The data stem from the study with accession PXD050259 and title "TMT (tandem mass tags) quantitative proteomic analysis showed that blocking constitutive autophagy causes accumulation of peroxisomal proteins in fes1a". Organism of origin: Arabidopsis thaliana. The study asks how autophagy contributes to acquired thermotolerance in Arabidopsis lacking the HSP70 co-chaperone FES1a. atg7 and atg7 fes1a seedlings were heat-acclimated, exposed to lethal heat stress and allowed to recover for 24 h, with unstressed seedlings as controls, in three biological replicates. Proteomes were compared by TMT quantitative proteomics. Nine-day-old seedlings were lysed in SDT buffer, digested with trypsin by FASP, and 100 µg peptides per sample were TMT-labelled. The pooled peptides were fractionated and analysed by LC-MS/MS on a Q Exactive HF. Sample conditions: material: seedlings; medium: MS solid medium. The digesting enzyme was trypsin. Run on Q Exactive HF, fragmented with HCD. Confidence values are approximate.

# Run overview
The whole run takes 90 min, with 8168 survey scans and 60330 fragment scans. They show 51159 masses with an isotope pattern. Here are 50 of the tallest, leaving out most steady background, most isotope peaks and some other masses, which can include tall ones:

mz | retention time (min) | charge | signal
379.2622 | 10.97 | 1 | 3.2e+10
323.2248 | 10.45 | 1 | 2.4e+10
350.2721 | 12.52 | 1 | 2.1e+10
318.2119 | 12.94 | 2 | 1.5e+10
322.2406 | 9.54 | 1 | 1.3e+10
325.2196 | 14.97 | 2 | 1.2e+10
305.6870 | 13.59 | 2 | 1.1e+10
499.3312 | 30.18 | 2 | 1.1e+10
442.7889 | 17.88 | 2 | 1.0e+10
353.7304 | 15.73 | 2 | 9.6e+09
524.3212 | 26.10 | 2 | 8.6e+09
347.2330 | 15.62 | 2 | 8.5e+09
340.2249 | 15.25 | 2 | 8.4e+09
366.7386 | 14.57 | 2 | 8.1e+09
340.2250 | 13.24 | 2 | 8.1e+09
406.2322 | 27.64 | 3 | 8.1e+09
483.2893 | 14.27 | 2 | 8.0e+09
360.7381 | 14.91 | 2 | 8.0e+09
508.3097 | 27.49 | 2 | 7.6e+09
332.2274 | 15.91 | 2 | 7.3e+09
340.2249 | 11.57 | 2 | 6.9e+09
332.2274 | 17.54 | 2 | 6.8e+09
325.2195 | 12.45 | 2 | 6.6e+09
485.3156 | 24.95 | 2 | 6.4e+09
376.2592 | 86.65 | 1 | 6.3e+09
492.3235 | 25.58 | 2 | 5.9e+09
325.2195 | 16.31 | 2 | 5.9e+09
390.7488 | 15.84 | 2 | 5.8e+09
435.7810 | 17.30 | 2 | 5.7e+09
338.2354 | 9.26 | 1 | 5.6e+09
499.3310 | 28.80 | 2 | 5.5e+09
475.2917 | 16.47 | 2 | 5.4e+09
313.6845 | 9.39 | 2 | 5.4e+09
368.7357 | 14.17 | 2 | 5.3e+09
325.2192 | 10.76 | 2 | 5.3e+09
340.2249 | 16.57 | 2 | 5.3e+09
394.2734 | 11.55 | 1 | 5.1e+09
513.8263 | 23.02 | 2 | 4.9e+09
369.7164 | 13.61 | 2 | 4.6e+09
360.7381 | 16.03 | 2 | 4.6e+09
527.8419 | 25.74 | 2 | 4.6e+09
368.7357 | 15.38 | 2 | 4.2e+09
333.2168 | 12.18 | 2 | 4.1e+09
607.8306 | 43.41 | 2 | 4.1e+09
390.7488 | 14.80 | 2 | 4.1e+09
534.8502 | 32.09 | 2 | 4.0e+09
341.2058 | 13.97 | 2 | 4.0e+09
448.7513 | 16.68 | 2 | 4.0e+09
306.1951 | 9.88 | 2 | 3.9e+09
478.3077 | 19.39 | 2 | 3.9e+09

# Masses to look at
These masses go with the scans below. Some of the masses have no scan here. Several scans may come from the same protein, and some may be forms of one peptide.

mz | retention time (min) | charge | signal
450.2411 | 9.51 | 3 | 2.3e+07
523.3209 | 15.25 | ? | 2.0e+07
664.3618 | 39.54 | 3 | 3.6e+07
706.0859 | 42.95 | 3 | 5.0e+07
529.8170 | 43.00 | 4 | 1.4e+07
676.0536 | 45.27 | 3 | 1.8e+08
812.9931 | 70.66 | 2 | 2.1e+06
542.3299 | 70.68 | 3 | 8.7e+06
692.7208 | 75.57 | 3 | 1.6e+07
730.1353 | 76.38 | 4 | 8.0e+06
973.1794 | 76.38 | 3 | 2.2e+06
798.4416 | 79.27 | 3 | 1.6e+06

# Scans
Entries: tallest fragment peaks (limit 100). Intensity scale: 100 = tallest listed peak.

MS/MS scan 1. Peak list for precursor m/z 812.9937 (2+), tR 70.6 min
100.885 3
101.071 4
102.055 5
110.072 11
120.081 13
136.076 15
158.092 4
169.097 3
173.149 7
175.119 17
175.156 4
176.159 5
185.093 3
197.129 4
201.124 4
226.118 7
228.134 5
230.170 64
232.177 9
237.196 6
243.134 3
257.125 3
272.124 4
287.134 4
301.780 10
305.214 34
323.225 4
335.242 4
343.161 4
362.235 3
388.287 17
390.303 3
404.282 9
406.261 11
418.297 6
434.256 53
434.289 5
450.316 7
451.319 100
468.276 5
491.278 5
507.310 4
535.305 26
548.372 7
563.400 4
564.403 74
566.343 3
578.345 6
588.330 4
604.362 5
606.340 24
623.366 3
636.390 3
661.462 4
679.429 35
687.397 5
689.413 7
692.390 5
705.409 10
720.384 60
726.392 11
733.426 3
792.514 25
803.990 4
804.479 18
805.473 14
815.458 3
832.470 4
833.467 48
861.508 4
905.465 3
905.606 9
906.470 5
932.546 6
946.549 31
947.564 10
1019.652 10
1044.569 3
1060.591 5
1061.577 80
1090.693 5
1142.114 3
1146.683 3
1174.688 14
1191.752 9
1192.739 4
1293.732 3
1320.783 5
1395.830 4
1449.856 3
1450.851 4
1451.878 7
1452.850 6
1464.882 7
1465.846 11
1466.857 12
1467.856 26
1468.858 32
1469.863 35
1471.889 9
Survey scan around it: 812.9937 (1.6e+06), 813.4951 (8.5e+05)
Best match: (tmtpro)-ETANLLDIK(tmtpro)
Confidence: 0.99
From: Nucleic acid-binding, OB-fold-like protein (F24G16.250, Q9M1X8)
Matched peaks:
102.055 → imm(E)
228.134 → internal NL
287.134 → internal TAN
305.214 → intact tag
406.261 → a1
434.256 → b1
434.289 → y1-17
451.319 → y1
507.310 → a2
535.305 → b2
564.403 → y2
578.345 → a3
588.330 → b3-18
606.340 → b3
679.429 → y3
692.390 → a4
720.384 → b4
792.514 → y4
803.990 → prec-18(2+)
804.479 → prec-17(2+)
805.473 → a5
815.458 → b5-18
833.467 → b5
946.549 → b6
1061.577 → b7
1174.688 → y8-17

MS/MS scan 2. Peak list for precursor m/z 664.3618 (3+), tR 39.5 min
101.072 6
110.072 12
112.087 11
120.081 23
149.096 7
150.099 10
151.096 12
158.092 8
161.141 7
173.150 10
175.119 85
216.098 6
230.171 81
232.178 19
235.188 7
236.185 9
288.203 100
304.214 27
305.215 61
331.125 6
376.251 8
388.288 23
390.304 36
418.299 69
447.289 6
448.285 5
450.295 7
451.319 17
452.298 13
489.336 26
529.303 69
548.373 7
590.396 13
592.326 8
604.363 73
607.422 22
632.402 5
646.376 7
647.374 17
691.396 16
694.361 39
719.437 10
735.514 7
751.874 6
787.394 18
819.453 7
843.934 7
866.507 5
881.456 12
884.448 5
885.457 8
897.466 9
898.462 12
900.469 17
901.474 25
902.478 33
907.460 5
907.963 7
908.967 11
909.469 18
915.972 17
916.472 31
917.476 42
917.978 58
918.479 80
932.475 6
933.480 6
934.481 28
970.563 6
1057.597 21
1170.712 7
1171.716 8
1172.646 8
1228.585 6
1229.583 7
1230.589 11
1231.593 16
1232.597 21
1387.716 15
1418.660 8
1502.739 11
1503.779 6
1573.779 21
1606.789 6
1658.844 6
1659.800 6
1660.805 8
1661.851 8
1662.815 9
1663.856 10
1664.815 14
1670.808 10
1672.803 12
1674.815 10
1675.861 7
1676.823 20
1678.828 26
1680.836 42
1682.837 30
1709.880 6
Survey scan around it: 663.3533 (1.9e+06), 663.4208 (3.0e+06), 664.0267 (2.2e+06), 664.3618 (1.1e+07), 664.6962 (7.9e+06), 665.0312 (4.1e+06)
Best match: (tmtpro)-IADSQDSSFEK(tmtpro)R
Confidence: 0.99
From: ATP-dependent Clp protease proteolytic subunit-related protein 1, chloroplastic (CLPR1, Q9XJ35)
Matched peaks:
101.072 → imm(Q)
112.087 → imm(R-17)
120.081 → imm(F)
158.092 → y1-17
175.119 → y1
304.214 → y2(2+)
305.215 → intact tag
331.125 → internal DSQ
390.304 → a1
418.299 → b1
489.336 → b2
529.303 → y6(2+)
590.396 → y2-17
604.363 → b3
607.422 → y2
691.396 → b4
694.361 → y9(2+)
719.437 → y3-17
751.874 → y10(2+)
787.394 → y11(2+)
819.453 → b5
866.507 → y4-17
900.469 → b11-17(2+)
916.472 → b6-18
934.481 → b6
970.563 → y5
1057.597 → y6
1387.716 → y9
1502.739 → y10
1573.779 → y11

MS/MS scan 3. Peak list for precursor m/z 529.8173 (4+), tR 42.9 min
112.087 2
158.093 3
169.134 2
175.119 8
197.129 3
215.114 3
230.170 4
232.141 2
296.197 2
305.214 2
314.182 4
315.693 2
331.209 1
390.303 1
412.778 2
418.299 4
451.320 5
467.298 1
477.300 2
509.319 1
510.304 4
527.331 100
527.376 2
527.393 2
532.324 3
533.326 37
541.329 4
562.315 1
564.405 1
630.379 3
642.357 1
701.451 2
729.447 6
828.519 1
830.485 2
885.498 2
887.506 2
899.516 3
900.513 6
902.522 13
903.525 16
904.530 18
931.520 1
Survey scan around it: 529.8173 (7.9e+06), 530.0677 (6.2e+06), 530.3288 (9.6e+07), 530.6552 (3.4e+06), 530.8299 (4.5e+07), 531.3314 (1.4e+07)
Best match: (tmtpro)-SK(tmtpro)EQINEDIK(tmtpro)
Confidence: 0.90
From: ATP-dependent Clp protease proteolytic subunit-related protein 1, chloroplastic (CLPR1, Q9XJ35)
Matched peaks:
305.214 → intact tag
412.778 → b2(2+)
451.320 → y1
477.300 → b3(2+)
532.324 → b4-18(2+)
541.329 → b4(2+)
564.405 → y2

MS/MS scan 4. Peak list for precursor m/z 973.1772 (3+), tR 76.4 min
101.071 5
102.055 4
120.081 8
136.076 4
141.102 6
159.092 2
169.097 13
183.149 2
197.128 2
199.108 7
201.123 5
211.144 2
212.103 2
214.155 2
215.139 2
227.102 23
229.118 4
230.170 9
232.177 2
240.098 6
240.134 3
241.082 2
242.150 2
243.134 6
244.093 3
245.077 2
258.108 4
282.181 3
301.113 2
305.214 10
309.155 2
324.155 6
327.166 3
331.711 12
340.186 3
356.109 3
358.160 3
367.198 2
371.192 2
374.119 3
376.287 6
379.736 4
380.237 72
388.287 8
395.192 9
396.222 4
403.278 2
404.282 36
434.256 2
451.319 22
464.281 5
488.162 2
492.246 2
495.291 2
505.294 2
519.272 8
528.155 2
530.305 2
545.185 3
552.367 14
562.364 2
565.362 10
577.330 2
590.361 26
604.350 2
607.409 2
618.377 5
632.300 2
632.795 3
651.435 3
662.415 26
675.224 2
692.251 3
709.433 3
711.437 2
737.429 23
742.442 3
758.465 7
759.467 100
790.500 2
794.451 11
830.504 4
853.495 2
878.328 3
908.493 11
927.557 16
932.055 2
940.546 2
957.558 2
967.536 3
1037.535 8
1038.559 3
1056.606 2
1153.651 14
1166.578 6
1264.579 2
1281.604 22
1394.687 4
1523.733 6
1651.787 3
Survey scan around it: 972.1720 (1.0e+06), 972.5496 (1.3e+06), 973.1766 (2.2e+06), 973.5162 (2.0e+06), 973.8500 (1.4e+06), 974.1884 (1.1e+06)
Best match: (tmtpro)-VWFGNEEDLEQLPEPAPPNK(tmtpro)
Confidence: 0.99
From: Nucleic acid-binding, OB-fold-like protein (F24G16.250, Q9M1X8)
Matched peaks:
101.071 → imm(Q)
102.055 → imm(E)
120.081 → imm(F)
141.102 → internal PA-28
159.092 → imm(W)
169.097 → internal PA
183.149 → internal LP-28
199.108 → internal PE-28
201.123 → internal DL-28
211.144 → internal LP
212.103 → internal PN
214.155 → internal QL-28
215.139 → internal LE-28
227.102 → internal PE
229.118 → internal DL
240.098 → internal EQ-18
242.150 → internal QL
243.134 → internal LE
244.093 → internal NE
245.077 → internal ED
258.108 → internal EQ
301.113 → internal GNE
305.214 → intact tag
309.155 → internal PPN
324.155 → internal PEP
331.711 → y3(2+)
340.186 → internal LPE
356.109 → internal EED-18
358.160 → internal EDL
371.192 → internal LEQ
374.119 → internal EED
376.287 → a1
380.237 → y4(2+)
395.192 → internal PEPA
404.282 → b1
451.319 → y1
464.281 → y6(2+)
488.162 → internal NEED
492.246 → internal PEPAP
562.364 → a2
565.362 → y2
577.330 → y8(2+)
590.361 → b2
662.415 → y3
709.433 → a3
737.429 → b3
742.442 → y4-17
759.467 → y4
794.451 → b4
830.504 → y5
908.493 → b5
927.557 → y6
1037.535 → b6
1056.606 → y7
1153.651 → y8
1166.578 → b7
1264.579 → b8-17
1281.604 → b8
1394.687 → b9
1523.733 → b10
1651.787 → b11

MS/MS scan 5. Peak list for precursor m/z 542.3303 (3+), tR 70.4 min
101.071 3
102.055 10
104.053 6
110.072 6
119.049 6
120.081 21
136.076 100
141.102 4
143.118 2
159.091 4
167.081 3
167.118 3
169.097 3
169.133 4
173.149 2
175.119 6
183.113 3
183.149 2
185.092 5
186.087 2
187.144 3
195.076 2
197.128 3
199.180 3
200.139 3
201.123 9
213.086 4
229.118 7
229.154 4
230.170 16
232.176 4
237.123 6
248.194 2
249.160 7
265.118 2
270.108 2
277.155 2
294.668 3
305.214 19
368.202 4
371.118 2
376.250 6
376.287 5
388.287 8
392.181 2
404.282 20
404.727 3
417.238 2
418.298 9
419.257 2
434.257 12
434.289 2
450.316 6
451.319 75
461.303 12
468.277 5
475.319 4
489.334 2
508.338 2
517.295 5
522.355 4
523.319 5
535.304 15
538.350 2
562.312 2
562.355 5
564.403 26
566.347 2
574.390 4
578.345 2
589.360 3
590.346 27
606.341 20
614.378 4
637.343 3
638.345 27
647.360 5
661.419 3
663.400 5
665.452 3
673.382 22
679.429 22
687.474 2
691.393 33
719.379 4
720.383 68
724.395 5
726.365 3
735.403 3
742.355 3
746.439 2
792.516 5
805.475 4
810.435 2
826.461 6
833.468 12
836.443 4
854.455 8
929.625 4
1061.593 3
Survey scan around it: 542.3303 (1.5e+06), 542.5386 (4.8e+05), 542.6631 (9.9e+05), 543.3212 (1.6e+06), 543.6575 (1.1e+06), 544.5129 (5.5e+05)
Same neutral mass as scan 1, in a different charge state and at about the same time. Shared peaks include scan 1's b2, b3, b4, b5, y1, y2, y3 and y4.
Best match: (tmtpro)-ETANLLDIK(tmtpro)
Confidence: 0.99
From: Nucleic acid-binding, OB-fold-like protein (F24G16.250, Q9M1X8)
Matched peaks:
102.055 → imm(E)
305.214 → intact tag
434.257 → b1
434.289 → y1-17
451.319 → y1
517.295 → b2-18
535.304 → b2
564.403 → y2
578.345 → a3
606.341 → b3
661.419 → y3-18
679.429 → y3
720.383 → b4
792.516 → y4
805.475 → a5
833.468 → b5

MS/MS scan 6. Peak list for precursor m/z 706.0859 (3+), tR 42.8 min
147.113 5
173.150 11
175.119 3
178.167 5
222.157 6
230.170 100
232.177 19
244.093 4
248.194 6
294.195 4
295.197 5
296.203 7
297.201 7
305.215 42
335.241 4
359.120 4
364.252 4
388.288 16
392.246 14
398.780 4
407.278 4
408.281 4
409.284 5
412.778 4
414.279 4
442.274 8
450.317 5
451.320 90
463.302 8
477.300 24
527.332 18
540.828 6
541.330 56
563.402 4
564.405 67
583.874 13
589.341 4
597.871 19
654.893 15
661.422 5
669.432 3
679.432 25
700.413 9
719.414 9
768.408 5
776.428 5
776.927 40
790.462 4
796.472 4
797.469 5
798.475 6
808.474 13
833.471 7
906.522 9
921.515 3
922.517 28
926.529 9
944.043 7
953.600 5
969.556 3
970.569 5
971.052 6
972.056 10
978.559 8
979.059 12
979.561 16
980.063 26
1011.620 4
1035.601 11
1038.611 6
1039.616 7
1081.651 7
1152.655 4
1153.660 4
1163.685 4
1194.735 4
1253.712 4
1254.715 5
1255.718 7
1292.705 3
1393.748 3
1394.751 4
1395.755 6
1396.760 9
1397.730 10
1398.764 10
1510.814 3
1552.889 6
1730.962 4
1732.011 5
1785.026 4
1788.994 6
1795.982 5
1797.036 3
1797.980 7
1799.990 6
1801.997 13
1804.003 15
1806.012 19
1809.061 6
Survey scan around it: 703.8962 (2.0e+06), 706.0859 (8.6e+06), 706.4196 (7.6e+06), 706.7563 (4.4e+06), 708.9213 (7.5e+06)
Same neutral mass as scan 3, at another charge and at about the same time. Recurring here: that scan's b2(2+), b3(2+), b4(2+), y1 and y2.
Best match: (tmtpro)-SK(tmtpro)EQINEDIK(tmtpro)
Confidence: 0.99
From: ATP-dependent Clp protease proteolytic subunit-related protein 1, chloroplastic (CLPR1, Q9XJ35)
Matched peaks:
244.093 → internal NE
305.215 → intact tag
359.120 → internal NED
364.252 → a1
392.246 → b1
412.778 → b2(2+)
451.320 → y1
477.300 → b3(2+)
541.330 → b4(2+)
564.405 → y2
597.871 → b5(2+)
654.893 → b6(2+)
661.422 → y3-18
679.432 → y3
700.413 → prec-17(3+)
719.414 → b7(2+)
768.408 → b8-17(2+)
776.927 → b8(2+)
790.462 → y4-18
808.474 → y4
833.471 → b9(2+)
922.517 → y5
953.600 → b3
1035.601 → y6
1081.651 → b4
1194.735 → b5
1292.705 → y8

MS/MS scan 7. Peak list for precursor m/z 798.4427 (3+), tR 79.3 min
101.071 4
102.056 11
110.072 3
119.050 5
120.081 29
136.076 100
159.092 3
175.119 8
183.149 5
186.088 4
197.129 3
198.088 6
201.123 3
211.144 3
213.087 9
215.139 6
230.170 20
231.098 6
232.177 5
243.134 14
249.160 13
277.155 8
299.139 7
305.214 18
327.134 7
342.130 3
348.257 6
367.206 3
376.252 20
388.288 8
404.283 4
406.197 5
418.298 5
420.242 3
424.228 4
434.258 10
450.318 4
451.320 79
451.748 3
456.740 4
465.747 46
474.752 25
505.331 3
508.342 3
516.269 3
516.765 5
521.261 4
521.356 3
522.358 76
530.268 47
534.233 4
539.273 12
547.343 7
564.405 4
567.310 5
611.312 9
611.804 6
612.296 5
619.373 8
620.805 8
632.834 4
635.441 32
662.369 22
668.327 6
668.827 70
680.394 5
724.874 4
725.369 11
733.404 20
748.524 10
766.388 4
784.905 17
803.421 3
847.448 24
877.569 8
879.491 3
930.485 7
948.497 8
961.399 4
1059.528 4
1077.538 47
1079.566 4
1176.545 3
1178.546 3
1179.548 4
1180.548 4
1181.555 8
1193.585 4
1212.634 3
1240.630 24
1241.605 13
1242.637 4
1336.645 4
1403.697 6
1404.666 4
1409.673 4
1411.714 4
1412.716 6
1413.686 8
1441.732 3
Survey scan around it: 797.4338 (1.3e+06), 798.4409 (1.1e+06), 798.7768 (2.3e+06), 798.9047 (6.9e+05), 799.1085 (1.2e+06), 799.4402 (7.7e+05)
Best match: (tmtpro)-ELDANTEYYIELLAK(tmtpro)
Confidence: 0.99
From: ATP-dependent Clp protease proteolytic subunit-related protein 1, chloroplastic (CLPR1, Q9XJ35)
Matched peaks:
102.056 → imm(E)
136.076 → imm(Y)
305.214 → intact tag
406.197 → internal YIE
434.258 → b1
451.320 → y1
505.331 → y2-17
522.358 → y2
547.343 → b2
635.441 → y3
662.369 → b3
733.404 → b4
748.524 → y4
847.448 → b5
877.569 → y5
930.485 → b6-18
948.497 → b6
1059.528 → b7-18
1077.538 → b7

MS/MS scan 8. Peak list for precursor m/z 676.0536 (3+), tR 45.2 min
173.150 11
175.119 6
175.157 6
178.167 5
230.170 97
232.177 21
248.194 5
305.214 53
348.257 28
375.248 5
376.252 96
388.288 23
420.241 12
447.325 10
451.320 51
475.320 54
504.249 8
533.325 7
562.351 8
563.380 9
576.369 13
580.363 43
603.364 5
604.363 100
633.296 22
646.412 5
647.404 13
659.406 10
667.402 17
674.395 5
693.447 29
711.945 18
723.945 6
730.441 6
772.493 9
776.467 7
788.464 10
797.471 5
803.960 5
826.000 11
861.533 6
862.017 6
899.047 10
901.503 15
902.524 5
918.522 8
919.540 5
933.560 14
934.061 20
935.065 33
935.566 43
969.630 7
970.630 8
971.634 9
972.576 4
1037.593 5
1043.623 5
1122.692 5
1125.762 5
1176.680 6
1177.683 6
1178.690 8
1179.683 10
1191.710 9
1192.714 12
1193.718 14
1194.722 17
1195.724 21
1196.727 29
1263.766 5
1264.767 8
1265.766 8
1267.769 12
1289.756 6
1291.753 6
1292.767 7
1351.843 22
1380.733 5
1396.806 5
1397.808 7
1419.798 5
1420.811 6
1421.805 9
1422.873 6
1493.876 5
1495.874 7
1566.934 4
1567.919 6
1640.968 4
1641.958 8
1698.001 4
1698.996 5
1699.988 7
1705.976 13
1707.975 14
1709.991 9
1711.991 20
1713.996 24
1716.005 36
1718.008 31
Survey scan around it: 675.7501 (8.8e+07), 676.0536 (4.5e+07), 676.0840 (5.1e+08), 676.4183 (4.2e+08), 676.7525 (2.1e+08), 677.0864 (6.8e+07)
Best match: (tmtpro)-AVMM(ox)K(tmtpro)SSSEK(tmtpro)
Confidence: 0.80
Matched peaks:
305.214 → intact tag
348.257 → a1
376.252 → b1
447.325 → a2
451.320 → y1
475.320 → b2
562.351 → y2-18
580.363 → y2

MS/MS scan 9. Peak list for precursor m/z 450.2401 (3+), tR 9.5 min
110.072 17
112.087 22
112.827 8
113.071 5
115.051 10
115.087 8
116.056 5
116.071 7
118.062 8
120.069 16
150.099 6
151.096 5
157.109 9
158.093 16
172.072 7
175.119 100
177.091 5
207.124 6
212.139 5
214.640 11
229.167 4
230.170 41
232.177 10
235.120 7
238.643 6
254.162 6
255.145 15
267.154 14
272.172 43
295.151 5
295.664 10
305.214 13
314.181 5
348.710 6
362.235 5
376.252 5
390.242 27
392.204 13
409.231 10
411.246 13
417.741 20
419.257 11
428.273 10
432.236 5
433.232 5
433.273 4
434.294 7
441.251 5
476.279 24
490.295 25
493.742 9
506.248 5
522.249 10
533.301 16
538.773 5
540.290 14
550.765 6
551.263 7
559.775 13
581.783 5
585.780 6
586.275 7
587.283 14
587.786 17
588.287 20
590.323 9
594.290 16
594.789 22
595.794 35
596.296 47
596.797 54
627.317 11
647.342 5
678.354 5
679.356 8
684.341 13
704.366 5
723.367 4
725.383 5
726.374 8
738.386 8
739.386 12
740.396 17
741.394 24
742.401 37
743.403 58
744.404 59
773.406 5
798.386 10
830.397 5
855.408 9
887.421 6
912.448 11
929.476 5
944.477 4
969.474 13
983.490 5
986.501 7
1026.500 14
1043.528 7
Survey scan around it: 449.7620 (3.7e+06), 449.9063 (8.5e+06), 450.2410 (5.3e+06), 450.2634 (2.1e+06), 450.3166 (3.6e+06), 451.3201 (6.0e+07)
Best match: (tmtpro)-GGGGGGGSERPR isolated at M+1
Confidence: 0.99
From: ATP-dependent Clp protease proteolytic subunit-related protein 1, chloroplastic (CLPR1, Q9XJ35)
Matched peaks:
112.087 → imm(R-17)
157.109 → y1-18
158.093 → y1-17
172.072 → internal GGG
175.119 → y1
214.640 → y3(2+)
254.162 → y2-18
255.145 → y2-17
272.172 → y2
305.214 → intact tag
362.235 → b1
411.246 → y3-17
419.257 → b2
428.273 → y3
476.279 → b3
493.742 → y11(2+)
533.301 → b4
538.773 → b10(2+)
540.290 → y4-17
590.323 → b5
627.317 → y5-17
647.342 → b6
684.341 → y6-17
704.366 → b7
798.386 → y8-17
855.408 → y9-17

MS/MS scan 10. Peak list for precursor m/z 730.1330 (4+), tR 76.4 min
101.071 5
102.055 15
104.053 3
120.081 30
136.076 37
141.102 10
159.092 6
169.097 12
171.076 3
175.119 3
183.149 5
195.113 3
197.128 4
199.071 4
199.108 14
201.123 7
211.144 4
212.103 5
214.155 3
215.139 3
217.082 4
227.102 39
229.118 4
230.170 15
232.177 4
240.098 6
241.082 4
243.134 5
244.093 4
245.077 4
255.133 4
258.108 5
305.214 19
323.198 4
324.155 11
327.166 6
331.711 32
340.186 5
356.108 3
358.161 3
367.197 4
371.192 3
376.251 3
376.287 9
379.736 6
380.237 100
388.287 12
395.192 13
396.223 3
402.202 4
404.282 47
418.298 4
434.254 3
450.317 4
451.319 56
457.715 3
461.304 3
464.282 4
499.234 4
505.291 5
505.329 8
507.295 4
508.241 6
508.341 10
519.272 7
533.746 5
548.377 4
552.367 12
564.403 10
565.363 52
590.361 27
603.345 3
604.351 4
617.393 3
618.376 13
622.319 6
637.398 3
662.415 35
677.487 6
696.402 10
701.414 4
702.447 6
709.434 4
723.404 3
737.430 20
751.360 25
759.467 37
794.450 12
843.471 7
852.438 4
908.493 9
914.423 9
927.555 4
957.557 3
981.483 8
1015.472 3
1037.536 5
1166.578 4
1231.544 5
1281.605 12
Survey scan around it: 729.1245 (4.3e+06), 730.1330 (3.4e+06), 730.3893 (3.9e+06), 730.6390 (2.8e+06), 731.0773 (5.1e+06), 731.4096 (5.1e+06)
Same neutral mass as scan 4, in a different charge state and at about the same time. Shared peaks include scan 4's y1, y2, y3, y3(2+), y4, y4(2+), y6 and y6(2+).
Best match: (tmtpro)-VWFGNEEDLEQLPEPAPPNK(tmtpro)
Confidence: 0.99
From: Nucleic acid-binding, OB-fold-like protein (F24G16.250, Q9M1X8)
Matched peaks:
101.071 → imm(Q)
102.055 → imm(E)
120.081 → imm(F)
141.102 → internal PA-28
159.092 → imm(W)
169.097 → internal PA
183.149 → internal LP-28
195.113 → internal PP
199.108 → internal PE-28
201.123 → internal DL-28
211.144 → internal LP
212.103 → internal PN
215.139 → internal LE-28
217.082 → internal ED-28
227.102 → internal PE
229.118 → internal DL
240.098 → internal EQ-18
243.134 → internal LE
244.093 → internal NE
245.077 → internal ED
258.108 → internal EQ
305.214 → intact tag
323.198 → y3-17(2+)
324.155 → internal PEP
331.711 → y3(2+)
340.186 → internal LPE
358.161 → internal EDL
371.192 → internal LEQ
376.287 → a1
380.237 → y4(2+)
395.192 → internal PEPA
404.282 → b1
451.319 → y1
464.282 → y6(2+)
565.363 → y2
590.361 → b2
662.415 → y3
709.434 → a3
737.430 → b3
759.467 → y4
794.450 → b4
908.493 → b5
927.555 → y6
1037.536 → b6
1166.578 → b7
1281.605 → b8

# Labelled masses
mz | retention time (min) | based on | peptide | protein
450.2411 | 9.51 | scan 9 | (tmtpro)-GGGGGGGSERPR isolated at M+1 | CLPR1
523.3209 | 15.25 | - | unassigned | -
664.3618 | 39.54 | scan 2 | (tmtpro)-IADSQDSSFEK(tmtpro)R | CLPR1
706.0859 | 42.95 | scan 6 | (tmtpro)-SK(tmtpro)EQINEDIK(tmtpro) | CLPR1
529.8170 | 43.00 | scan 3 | (tmtpro)-SK(tmtpro)EQINEDIK(tmtpro) | CLPR1
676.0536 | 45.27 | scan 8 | (tmtpro)-AVMM(ox)K(tmtpro)SSSEK(tmtpro) (uncertain) | -
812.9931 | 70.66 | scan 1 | (tmtpro)-ETANLLDIK(tmtpro) | F24G16.250
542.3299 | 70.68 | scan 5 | (tmtpro)-ETANLLDIK(tmtpro) | F24G16.250
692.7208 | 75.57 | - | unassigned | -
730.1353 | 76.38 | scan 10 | (tmtpro)-VWFGNEEDLEQLPEPAPPNK(tmtpro) | F24G16.250
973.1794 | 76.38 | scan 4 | (tmtpro)-VWFGNEEDLEQLPEPAPPNK(tmtpro) | F24G16.250
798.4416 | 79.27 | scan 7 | (tmtpro)-ELDANTEYYIELLAK(tmtpro) | CLPR1

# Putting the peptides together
- Scans 1, 4, 5 and 10: 2 peptides of Nucleic acid-binding, OB-fold-like protein (F24G16.250, Q9M1X8). These scans cover residues 104-112 and 207-226 of its 273 residues.
- Scans 2, 3, 6, 7 and 9: 4 peptides of ATP-dependent Clp protease proteolytic subunit-related protein 1, chloroplastic (CLPR1, Q9XJ35). These scans cover residues 155-166, 304-318, 323-332 and 351-362 of its 387 residues.